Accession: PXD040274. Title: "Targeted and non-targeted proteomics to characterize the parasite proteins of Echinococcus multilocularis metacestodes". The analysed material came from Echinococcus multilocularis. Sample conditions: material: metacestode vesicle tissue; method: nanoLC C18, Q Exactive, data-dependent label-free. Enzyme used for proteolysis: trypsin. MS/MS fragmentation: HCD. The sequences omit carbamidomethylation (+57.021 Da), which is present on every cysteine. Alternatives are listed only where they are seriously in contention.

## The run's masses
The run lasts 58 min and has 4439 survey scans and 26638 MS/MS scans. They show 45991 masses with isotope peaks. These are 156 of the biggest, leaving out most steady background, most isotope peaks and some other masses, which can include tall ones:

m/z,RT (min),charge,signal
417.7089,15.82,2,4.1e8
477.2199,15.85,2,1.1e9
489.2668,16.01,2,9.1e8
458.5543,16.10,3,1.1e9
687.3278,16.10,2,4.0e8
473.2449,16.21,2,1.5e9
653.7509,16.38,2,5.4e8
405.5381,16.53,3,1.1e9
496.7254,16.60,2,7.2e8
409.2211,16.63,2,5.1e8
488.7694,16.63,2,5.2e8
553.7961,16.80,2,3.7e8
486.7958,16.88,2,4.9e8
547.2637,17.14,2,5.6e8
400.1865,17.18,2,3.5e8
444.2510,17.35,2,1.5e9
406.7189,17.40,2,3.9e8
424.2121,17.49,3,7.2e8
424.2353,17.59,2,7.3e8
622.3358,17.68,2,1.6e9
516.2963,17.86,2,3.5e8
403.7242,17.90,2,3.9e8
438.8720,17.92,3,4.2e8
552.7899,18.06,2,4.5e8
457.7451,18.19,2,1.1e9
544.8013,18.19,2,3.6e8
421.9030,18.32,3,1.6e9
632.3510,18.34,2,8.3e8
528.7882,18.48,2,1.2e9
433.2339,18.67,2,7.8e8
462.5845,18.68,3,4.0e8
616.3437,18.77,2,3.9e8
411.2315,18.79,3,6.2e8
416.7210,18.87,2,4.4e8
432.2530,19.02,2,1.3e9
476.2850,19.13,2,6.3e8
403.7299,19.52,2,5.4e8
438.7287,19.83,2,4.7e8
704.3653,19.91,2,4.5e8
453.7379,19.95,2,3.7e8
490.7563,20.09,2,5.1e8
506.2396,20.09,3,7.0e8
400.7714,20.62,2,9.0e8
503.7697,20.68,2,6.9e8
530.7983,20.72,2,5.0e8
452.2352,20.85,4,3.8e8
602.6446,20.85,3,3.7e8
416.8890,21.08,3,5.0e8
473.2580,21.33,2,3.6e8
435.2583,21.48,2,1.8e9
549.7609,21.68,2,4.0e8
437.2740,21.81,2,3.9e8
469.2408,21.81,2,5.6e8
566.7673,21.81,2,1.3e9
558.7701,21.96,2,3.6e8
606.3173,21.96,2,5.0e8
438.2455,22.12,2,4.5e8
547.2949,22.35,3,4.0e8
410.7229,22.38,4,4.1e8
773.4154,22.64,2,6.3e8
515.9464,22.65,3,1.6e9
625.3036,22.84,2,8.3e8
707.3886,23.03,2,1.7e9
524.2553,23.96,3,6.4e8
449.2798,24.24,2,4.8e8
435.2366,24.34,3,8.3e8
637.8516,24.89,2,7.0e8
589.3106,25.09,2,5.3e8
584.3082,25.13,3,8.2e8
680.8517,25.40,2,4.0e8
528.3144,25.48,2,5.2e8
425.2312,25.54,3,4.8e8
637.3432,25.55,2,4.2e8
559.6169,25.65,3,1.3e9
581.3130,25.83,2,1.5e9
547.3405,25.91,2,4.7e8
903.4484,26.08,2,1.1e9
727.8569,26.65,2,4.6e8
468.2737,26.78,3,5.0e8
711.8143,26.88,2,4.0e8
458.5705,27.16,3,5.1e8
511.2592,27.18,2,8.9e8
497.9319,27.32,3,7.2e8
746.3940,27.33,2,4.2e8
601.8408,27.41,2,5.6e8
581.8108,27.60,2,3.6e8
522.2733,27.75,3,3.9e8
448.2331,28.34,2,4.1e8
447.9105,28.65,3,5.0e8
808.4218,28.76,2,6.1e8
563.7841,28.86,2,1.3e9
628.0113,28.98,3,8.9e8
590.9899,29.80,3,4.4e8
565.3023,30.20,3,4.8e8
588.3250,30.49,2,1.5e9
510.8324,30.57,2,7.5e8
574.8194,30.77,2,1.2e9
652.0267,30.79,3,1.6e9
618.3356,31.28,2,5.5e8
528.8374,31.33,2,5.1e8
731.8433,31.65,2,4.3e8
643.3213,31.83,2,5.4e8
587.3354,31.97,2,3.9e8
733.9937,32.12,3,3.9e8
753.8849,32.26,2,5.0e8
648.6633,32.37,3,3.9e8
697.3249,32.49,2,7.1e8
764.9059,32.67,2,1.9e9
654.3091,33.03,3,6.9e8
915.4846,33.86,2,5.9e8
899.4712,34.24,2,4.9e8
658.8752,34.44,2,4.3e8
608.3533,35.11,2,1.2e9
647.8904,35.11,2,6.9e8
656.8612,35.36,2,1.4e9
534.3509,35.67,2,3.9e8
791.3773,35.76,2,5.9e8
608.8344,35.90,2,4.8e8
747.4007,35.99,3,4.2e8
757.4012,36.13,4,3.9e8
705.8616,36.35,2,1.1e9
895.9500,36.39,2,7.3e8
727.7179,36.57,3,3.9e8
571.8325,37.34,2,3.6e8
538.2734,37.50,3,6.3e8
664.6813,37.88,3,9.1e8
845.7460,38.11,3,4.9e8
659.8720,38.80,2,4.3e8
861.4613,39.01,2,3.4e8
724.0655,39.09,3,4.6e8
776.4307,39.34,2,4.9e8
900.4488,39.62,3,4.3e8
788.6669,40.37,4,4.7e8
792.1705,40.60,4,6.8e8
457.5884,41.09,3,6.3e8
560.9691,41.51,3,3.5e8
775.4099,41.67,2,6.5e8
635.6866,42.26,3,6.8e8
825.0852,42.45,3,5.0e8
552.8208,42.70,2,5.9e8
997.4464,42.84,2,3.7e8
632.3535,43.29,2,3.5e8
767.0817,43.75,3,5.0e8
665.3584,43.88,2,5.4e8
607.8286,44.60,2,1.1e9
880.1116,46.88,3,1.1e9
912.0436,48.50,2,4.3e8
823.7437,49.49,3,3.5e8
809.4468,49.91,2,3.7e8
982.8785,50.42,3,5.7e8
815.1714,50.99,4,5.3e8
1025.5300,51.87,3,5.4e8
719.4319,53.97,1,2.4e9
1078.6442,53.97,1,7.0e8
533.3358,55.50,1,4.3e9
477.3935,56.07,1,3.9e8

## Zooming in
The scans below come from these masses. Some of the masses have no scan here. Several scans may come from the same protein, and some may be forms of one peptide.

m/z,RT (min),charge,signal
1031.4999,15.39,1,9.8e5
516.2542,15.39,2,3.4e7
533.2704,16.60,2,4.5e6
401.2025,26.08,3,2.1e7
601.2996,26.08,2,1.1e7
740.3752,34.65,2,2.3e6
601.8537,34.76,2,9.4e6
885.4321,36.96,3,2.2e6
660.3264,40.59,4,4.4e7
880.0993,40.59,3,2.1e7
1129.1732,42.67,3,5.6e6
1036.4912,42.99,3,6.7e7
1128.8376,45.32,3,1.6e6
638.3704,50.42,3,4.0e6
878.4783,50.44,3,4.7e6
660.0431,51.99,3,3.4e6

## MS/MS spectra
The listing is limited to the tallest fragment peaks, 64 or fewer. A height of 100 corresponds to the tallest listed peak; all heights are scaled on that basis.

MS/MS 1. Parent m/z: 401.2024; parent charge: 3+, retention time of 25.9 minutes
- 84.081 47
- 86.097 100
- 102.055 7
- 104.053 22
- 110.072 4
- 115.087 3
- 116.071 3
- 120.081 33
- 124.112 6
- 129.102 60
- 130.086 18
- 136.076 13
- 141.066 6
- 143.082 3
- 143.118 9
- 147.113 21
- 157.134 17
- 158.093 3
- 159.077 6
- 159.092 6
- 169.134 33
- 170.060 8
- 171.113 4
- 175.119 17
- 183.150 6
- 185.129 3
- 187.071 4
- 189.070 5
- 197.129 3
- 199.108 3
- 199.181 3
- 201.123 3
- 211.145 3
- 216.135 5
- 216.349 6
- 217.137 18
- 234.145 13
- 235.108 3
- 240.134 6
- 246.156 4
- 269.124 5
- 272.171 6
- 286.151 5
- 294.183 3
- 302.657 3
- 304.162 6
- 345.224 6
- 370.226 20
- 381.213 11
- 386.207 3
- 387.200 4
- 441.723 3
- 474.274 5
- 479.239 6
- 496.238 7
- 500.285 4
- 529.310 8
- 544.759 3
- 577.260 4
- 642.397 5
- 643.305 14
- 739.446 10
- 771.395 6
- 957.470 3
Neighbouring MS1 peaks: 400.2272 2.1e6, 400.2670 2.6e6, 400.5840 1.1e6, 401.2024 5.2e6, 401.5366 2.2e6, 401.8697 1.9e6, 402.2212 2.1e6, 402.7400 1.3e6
Possible peptides:
1. IMGEKFDFSK 0.99
Peak identities:
84.081	immonium K-NH3
86.097	immonium L/I
102.055	immonium E
104.053	immonium M
120.081	immonium F
129.102	y1-H2O
130.086	y1-NH3
147.113	y1
159.077	int GE-CO
187.071	int GE
189.070	int MG
216.135	y2-H2O
217.137	a2
234.145	y2
235.108	int FS
381.213	y3
386.207	y6++
441.723	y7-H2O++
479.239	y8++
496.238	y4
544.759	y9++
643.305	y5
771.395	y6
957.470	y8

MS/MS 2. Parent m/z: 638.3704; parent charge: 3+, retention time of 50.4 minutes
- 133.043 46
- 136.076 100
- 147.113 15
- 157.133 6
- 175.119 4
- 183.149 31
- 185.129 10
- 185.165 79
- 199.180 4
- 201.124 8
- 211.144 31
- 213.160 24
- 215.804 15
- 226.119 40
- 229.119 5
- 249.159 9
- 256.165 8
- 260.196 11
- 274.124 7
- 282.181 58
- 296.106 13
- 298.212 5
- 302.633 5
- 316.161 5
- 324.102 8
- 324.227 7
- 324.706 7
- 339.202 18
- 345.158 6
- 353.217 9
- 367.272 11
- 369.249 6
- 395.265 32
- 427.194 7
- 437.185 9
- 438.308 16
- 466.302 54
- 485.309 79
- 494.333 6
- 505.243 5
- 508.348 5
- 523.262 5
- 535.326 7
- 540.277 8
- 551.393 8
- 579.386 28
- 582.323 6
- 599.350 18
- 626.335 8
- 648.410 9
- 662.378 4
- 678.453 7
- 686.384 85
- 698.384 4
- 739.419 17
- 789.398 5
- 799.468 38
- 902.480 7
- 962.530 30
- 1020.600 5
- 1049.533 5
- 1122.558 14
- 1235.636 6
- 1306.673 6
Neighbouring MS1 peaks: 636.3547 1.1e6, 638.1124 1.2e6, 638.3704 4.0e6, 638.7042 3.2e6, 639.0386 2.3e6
Possible peptides:
1. IVPLALALCYISNPQLK 0.99
Peak identities:
133.043	immonium C(cam)
136.076	immonium Y
147.113	y1
157.133	int LA-CO
183.149	int PL-CO
185.129	int LA
185.165	a2
201.124	int IS
211.144	int PL
213.160	b2
226.119	int PQ
256.165	int ALA
260.196	y2
274.124	int LC
282.181	int PLA
296.106	int CY-CO
298.212	int LAL
324.102	int CY
339.202	int PQL
345.158	int ALC
369.249	int LALA
395.265	int PLAL
427.194	int SNPQ
437.185	int LCY
466.302	int PLALA
485.309	y4
494.333	b5
579.386	int PLALAL
582.323	y5-NH3
599.350	y5
678.453	b7
686.384	y6
799.468	y7
962.530	y8
1122.558	y9
1235.636	y10
1306.673	y11

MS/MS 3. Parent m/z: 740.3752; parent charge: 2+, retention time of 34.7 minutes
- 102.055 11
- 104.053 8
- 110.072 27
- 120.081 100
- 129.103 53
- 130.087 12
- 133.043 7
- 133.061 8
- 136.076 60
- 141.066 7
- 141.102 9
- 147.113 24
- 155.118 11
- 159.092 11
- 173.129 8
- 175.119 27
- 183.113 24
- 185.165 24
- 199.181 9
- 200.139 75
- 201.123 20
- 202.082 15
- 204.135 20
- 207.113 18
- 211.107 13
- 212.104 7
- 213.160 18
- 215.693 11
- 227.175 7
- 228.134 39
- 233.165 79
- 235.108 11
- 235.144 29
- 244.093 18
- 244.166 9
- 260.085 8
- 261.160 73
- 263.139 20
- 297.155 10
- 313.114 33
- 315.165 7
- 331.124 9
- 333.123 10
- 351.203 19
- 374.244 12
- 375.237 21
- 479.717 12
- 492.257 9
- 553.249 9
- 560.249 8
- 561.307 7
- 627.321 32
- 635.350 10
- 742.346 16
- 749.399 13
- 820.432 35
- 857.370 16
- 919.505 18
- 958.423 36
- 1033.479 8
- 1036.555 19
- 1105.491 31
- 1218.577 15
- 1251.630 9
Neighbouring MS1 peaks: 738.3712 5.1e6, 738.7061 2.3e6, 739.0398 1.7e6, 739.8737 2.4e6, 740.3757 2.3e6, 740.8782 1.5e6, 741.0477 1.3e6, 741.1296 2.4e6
Possible peptides:
1. LFLFTDDHDSIR at M+1 0.90
Peak identities:
110.072	immonium H
120.081	immonium F
175.119	y1
233.165	a2
261.160	b2
374.244	b3
375.237	y3
479.717	y8++
553.249	y9++
627.321	y5
742.346	y6
857.370	y7
958.423	y8
1105.491	y9
1218.577	y10

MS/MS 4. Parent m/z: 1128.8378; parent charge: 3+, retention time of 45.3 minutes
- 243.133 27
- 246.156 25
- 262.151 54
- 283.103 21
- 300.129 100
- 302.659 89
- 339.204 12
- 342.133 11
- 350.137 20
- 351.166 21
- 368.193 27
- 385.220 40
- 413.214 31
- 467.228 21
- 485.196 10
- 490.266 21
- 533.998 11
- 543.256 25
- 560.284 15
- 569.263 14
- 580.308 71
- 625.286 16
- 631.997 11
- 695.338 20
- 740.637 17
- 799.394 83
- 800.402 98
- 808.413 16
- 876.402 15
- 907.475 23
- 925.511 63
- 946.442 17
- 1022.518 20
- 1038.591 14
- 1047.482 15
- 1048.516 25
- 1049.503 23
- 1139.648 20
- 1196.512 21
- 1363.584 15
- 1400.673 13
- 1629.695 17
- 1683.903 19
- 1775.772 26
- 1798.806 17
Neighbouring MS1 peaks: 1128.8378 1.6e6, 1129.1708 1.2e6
Possible peptides:
1. ANNIFVSSSYDATTHFETTCDDVLDIYER at M+1 0.90
Peak identities:
283.103	b3-NH3
300.129	b3
350.137	int YDA
385.220	a4
413.214	b4
467.228	y3
543.256	b5-NH3
560.284	b5
580.308	y4
695.338	y5
808.413	y6
907.475	y7
1022.518	y8
1775.772	y14

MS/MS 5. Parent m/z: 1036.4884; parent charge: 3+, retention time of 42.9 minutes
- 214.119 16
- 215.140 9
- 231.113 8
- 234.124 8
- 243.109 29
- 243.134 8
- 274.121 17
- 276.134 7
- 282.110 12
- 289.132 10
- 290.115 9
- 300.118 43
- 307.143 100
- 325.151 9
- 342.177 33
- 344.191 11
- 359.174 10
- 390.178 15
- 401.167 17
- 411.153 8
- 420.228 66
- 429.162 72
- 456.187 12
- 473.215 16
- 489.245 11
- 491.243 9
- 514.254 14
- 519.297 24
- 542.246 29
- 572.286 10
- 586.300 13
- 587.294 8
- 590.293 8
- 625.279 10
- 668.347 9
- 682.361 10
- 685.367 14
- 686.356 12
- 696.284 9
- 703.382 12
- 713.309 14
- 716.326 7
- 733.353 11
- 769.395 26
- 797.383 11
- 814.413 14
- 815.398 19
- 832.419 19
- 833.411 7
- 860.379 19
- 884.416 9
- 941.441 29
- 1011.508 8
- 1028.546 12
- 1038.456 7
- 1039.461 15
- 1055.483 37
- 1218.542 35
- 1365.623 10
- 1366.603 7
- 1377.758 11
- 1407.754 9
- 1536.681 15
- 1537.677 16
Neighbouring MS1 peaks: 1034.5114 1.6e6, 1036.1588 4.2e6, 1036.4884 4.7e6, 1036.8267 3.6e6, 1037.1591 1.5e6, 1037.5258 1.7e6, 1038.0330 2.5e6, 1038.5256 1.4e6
Possible peptides: unidentified

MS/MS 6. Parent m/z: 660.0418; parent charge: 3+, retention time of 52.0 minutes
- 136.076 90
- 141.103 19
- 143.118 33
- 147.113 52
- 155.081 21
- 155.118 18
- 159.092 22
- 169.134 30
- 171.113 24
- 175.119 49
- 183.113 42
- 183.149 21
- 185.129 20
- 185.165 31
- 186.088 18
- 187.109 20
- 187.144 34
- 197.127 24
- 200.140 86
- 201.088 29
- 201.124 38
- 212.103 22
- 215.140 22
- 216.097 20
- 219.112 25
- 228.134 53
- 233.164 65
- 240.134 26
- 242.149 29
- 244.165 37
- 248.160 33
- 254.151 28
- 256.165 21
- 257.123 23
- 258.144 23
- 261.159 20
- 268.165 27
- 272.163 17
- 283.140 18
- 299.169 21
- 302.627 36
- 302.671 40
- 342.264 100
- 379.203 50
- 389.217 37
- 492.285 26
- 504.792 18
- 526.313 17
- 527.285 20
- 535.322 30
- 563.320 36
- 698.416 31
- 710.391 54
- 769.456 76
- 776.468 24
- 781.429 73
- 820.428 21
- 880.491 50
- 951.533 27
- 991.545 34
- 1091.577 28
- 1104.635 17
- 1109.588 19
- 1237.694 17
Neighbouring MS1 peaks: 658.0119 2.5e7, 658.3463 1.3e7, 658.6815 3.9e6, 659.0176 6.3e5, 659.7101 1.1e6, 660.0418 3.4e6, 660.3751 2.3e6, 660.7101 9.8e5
Possible peptides:
1. NLAEVYALINTLQFLQK 0.99
Peak identities:
136.076	immonium Y
147.113	y1
200.140	a2
228.134	b2
258.144	y2-NH3
268.165	y4++
299.169	b3
389.217	int LQF
527.285	b5
535.322	y4
776.468	y6
991.545	y8
1104.635	y9

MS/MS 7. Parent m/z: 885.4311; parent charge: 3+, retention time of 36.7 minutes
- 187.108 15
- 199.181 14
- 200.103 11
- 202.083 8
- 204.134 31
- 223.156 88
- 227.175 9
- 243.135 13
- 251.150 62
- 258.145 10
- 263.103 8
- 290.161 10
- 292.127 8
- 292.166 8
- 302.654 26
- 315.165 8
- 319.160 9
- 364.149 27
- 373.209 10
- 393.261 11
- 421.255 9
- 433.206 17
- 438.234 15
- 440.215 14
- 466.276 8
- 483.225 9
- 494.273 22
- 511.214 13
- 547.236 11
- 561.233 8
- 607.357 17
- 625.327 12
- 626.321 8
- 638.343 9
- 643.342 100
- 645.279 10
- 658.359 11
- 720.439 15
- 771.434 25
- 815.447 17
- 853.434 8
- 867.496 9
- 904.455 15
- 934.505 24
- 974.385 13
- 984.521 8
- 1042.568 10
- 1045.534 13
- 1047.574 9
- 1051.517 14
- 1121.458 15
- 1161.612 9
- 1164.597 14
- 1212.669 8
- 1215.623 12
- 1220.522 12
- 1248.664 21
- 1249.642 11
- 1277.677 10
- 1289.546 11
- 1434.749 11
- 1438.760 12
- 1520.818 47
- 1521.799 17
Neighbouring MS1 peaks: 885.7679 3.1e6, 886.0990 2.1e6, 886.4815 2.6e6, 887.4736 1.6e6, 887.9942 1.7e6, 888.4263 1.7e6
Possible peptides:
1. LLGHMM(ox)DCFVSVSNLYKPINDGK 0.55
2. LLGHM(ox)MDCFVSVSNLYKPINDGK 0.40
Peak identities for the first candidate:
187.108	y2-NH3
199.181	a2
204.134	y2
227.175	b2
315.165	int SNL
319.160	y3
373.209	int VSVS
393.261	a4
421.255	b4
433.206	y4
440.215	int PIND
561.233	b9++
625.327	y6-H2O
626.321	y6-NH3
643.342	y6
645.279	b11-H2O++
771.434	y7
934.505	y8
974.385	b8
1047.574	y9
1121.458	b9
1161.612	y10
1220.522	b10
1248.664	y11
1289.546	b11-H2O
1434.749	y13

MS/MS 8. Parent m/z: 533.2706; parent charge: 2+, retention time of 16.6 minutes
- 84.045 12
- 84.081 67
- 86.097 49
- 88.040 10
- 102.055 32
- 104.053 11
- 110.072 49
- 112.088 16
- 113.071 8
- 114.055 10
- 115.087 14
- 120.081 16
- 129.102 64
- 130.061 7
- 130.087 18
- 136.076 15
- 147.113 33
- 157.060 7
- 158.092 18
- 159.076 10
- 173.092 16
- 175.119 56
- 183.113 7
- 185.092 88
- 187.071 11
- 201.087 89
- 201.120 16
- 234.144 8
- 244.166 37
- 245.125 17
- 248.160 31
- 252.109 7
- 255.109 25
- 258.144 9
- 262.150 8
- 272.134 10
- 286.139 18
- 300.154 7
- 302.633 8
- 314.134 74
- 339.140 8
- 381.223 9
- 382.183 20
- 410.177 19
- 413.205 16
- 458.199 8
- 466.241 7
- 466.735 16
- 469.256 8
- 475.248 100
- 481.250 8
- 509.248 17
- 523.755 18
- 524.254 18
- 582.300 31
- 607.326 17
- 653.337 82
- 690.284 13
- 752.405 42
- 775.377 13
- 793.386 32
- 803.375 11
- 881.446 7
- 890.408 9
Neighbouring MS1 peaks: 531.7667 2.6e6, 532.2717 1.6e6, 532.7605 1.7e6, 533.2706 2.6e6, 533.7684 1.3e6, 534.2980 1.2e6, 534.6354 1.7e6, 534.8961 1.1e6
Possible peptides:
1. (ac)-AAEVASNHPK 0.99
Peak identities:
84.045	immonium E-H2O
84.081	immonium K-NH3
102.055	immonium E
110.072	immonium H
114.055	b1
129.102	y1-H2O
130.087	y1-NH3
147.113	y1
185.092	b2
244.166	y2
258.144	int VAS
286.139	a3
300.154	int AEV
314.134	b3
339.140	int SNH
381.223	y3
410.177	int ASNH
413.205	b4
582.300	y5
653.337	y6
752.405	y7
881.446	y8

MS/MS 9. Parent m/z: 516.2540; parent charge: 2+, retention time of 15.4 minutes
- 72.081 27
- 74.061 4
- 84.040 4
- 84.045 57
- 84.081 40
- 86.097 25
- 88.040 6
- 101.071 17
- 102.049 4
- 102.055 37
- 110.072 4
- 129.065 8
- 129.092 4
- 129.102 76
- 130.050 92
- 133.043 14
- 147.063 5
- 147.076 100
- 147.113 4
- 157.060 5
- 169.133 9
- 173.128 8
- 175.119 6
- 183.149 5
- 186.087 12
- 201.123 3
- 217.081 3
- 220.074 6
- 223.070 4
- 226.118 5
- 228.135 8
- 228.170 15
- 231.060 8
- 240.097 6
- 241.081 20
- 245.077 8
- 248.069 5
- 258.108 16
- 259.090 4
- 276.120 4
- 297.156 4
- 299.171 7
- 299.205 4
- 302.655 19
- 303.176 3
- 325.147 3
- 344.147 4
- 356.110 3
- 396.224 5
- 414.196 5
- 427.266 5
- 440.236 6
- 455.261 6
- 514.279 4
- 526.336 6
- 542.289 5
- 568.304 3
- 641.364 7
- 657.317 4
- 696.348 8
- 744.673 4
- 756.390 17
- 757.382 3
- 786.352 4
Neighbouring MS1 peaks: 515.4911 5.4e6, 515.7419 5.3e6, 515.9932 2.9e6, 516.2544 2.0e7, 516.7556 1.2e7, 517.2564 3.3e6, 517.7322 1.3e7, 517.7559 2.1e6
Possible peptides:
1. VKANLDDEQ 0.99
Peak identities:
72.081	immonium V
84.045	immonium E-H2O
84.081	immonium K-NH3
86.097	immonium L/I
88.040	immonium D
101.071	immonium Q
102.055	immonium E
129.065	y1-H2O
130.050	y1-NH3
147.076	y1
228.170	b2
258.108	y2-H2O
259.090	y2-NH3
276.120	y2
299.171	int ANL
299.205	b3
344.147	int LDD
396.224	b4-NH3
414.196	int ANLD
427.266	int KANL
526.336	b5
641.364	b6
756.390	b7

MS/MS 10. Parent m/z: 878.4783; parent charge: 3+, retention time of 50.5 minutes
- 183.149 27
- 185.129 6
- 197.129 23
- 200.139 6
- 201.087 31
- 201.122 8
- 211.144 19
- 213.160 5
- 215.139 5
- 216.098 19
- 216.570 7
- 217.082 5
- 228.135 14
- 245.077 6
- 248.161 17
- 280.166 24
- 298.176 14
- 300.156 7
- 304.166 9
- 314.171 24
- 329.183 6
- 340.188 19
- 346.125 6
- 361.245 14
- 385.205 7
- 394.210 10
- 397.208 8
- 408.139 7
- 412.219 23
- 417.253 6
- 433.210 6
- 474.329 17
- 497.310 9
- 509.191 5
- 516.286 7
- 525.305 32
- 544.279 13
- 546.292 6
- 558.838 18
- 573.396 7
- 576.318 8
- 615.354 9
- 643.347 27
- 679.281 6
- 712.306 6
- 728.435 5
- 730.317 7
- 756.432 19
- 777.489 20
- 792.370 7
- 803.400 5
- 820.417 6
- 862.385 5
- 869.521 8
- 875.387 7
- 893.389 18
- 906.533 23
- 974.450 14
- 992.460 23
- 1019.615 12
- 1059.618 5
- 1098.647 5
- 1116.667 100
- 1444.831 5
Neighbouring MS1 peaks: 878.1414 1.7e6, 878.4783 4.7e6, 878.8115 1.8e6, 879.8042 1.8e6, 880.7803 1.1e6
Possible peptides:
1. AELATDEYVPVTNLPLEGFVILTK at M+1 0.99
Peak identities:
183.149	int LP-CO
185.129	int LA
197.129	int VP
200.139	int NL-CO
201.087	b2
201.122	int VT
211.144	int LP
213.160	int VI
215.139	int LT
216.098	int TN
217.082	int TD
228.135	int NL
245.077	int DE
248.161	y2
280.166	int PVT-H2O
298.176	int PVT
300.156	int LEG
304.166	int GFV
314.171	b3
329.183	int TNL
340.188	int PLE
346.125	int TDE
361.245	y3
385.205	b4
397.208	int PLEG
408.139	int DEY
412.219	int PVTN
417.253	int GFVI
433.210	int EGFV
474.329	y4
509.191	int TDEY
525.305	int PVTNL
544.279	int PLEGF
558.838	y10++
573.396	y5
643.347	int PLEGFV
777.489	y7
875.387	b8-H2O
893.389	b8
906.533	y8
974.450	b9-H2O
992.460	b9
1019.615	y9
1098.647	y10-H2O
1116.667	y10
1444.831	y13

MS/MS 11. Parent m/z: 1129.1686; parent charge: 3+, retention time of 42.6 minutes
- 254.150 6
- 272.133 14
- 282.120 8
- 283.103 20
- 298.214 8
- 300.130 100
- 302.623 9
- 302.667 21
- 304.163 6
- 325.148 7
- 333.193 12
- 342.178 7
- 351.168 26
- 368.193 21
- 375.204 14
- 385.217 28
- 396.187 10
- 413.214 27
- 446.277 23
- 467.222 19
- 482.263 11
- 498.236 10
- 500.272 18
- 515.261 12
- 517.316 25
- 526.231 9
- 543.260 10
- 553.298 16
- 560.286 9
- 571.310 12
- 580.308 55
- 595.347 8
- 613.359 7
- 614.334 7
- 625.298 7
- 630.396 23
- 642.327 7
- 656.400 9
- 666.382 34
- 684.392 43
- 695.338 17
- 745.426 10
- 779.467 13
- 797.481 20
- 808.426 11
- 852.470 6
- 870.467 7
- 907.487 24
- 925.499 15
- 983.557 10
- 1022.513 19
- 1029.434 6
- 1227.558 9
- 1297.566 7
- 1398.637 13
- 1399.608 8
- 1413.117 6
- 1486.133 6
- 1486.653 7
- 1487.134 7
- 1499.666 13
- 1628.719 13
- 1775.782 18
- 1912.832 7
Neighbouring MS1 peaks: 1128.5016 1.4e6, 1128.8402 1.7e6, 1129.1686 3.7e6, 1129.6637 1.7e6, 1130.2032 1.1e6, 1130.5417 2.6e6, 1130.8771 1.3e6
Possible peptides:
1. ANNIFVSSSYDATTHFETTCDDVLDIYER at M+2 0.99
Peak identities:
272.133	a3
282.120	b3-H2O
283.103	b3-NH3
300.130	b3
304.163	y2
342.178	int NNI
375.204	int NIF
385.217	a4
396.187	b4-NH3
413.214	b4
467.222	y3
543.260	b5-NH3
560.286	b5
580.308	y4
642.327	b6-NH3
695.338	y5
808.426	y6
907.487	y7
1022.513	y8
1297.566	y10
1398.637	y11
1486.133	y25++
1499.666	y12
1628.719	y13
1775.782	y14
1912.832	y15

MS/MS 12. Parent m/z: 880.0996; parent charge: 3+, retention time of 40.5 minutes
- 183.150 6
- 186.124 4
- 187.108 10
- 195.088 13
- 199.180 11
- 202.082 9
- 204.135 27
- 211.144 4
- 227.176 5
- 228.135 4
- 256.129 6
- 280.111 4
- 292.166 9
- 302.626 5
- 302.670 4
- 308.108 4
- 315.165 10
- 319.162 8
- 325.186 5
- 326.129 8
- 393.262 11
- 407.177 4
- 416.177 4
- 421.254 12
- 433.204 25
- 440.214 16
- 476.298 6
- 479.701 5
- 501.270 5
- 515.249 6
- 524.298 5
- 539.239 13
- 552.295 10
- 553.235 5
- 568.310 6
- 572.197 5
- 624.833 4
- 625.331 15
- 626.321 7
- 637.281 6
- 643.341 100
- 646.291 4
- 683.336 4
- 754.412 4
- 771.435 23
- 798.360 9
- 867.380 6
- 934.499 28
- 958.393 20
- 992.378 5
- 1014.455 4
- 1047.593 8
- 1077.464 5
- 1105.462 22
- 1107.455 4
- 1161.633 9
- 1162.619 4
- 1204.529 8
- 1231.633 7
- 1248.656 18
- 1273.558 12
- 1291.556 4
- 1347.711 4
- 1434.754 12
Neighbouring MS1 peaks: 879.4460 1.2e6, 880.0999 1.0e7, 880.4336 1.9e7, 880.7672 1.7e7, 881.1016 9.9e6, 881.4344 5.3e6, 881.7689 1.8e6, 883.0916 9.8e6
Possible peptides:
1. LLGHMMDCFVSVSNLYKPINDGK 0.99
Peak identities:
183.150	int PI-CO
186.124	y2-H2O
187.108	y2-NH3
195.088	int GH
199.180	a2
202.082	int SN
204.135	y2
211.144	int PI
227.176	b2
228.135	int NL
280.111	int CF-CO
292.166	int YK
308.108	int CF
315.165	int SNL
319.162	y3
325.186	int PIN
326.129	int GHM
393.262	a4
407.177	int CFV
416.177	y4-NH3
421.254	b4
433.204	y4
440.214	int PIND
479.701	b8++
524.298	y9++
552.295	b5
553.235	b9++
624.833	y11++
625.331	y6-H2O
626.321	y6-NH3
637.281	b11-H2O++
643.341	y6
646.291	b11++
683.336	b6
754.412	y7-NH3
771.435	y7
798.360	b7
934.499	y8
958.393	b8
1047.593	y9
1077.464	a9
1105.462	b9
1161.633	y10
1204.529	b10
1231.633	y11-NH3
1248.656	y11
1273.558	b11-H2O
1291.556	b11
1434.754	y13

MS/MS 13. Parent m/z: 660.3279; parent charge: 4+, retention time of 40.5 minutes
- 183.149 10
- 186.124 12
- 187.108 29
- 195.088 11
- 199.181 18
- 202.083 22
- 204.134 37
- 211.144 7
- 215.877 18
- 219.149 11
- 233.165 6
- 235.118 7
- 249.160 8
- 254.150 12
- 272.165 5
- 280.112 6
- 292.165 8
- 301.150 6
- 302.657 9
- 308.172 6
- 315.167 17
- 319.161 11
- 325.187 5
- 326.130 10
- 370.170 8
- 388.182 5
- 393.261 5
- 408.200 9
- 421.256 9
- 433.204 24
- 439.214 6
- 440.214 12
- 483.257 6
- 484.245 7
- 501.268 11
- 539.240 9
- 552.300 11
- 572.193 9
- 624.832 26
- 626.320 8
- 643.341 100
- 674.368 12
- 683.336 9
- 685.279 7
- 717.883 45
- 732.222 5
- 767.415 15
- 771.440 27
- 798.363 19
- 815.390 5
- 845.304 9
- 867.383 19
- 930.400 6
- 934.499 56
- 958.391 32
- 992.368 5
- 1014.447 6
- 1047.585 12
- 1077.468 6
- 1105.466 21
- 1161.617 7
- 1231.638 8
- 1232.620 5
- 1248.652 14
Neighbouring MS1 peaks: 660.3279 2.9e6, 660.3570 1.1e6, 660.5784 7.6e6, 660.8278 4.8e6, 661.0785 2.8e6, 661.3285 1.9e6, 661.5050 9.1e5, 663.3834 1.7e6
The same neutral mass as scan 12, in a different charge state and at about the same time. The peaks in common include scan 12's y4, y6, y7, y8, y9, y10, y11 and y11++.
Possible peptides:
1. LLGHMMDCFVSVSNLYKPINDGK 0.99
Peak identities:
183.149	int PI-CO
186.124	y2-H2O
187.108	y2-NH3
195.088	int GH
199.181	a2
202.083	int SN
204.134	y2
211.144	int PI
292.165	int YK
301.150	y3-H2O
308.172	int LGH
315.167	int SNL
319.161	y3
325.187	int PIN
326.130	int GHM
388.182	int SVSN
393.261	a4
421.256	b4
433.204	y4
439.214	int LGHM
440.214	int PIND
552.300	b5
624.832	y11++
626.320	y6-NH3
643.341	y6
674.368	y12++
683.336	b6
717.883	y13++
767.415	y14++
771.440	y7
798.363	b7
930.400	a8
934.499	y8
958.391	b8
1047.585	y9
1077.468	a9
1105.466	b9
1161.617	y10
1231.638	y11-NH3
1248.652	y11

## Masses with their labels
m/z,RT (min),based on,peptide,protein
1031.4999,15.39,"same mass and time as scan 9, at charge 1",VKANLDDEQ,Rab GDP dissociation inhibitor (A0A068YD19)
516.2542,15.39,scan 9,VKANLDDEQ,Rab GDP dissociation inhibitor (A0A068YD19)
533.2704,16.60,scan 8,(ac)-AAEVASNHPK,26S proteasome non-ATPase regulatory subunit 2 (A0A087W1P8)
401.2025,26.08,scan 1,IMGEKFDFSK,Rab GDP dissociation inhibitor (A0A068YD19)
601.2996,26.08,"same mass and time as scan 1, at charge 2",IMGEKFDFSK,Rab GDP dissociation inhibitor (A0A068YD19)
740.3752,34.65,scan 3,LFLFTDDHDSIR at M+1,GCS light chain (A0A068YG87)
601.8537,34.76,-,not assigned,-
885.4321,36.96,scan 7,LLGHMM(ox)DCFVSVSNLYKPINDGK (site uncertain),Rab GDP dissociation inhibitor (A0A068YD19)
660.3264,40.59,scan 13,LLGHMMDCFVSVSNLYKPINDGK,Rab GDP dissociation inhibitor (A0A068YD19)
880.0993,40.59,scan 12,LLGHMMDCFVSVSNLYKPINDGK,Rab GDP dissociation inhibitor (A0A068YD19)
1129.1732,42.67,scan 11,ANNIFVSSSYDATTHFETTCDDVLDIYER at M+2,Rab GDP dissociation inhibitor (A0A068YD19)
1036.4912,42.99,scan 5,not assigned,-
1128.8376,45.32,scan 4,ANNIFVSSSYDATTHFETTCDDVLDIYER at M+1,Rab GDP dissociation inhibitor (A0A068YD19)
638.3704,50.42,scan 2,IVPLALALCYISNPQLK,26S proteasome non-ATPase regulatory subunit 2 (A0A087W1P8)
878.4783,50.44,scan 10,AELATDEYVPVTNLPLEGFVILTK at M+1,26S proteasome non-ATPase regulatory subunit 2 (A0A087W1P8)
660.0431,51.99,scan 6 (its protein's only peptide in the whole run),NLAEVYALINTLQFLQK,Vacuolar protein sorting-associated protein 28 homolog (A0A068Y2A8) (rests on one peptide)

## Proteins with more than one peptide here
- Scans 1, 4, 7, 9, 11, 12 and 13: 4 peptides of Rab GDP dissociation inhibitor (EmuJ_000767200, A0A068YD19). These scans cover residues 377-447 of its 447 residues.
- Scans 2, 8 and 10: 3 peptides of 26S proteasome non-ATPase regulatory subunit 2 (EmuJ_000223600, A0A087W1P8). These scans cover residues 2-11, 764-780 and 955-978 of its 987 residues.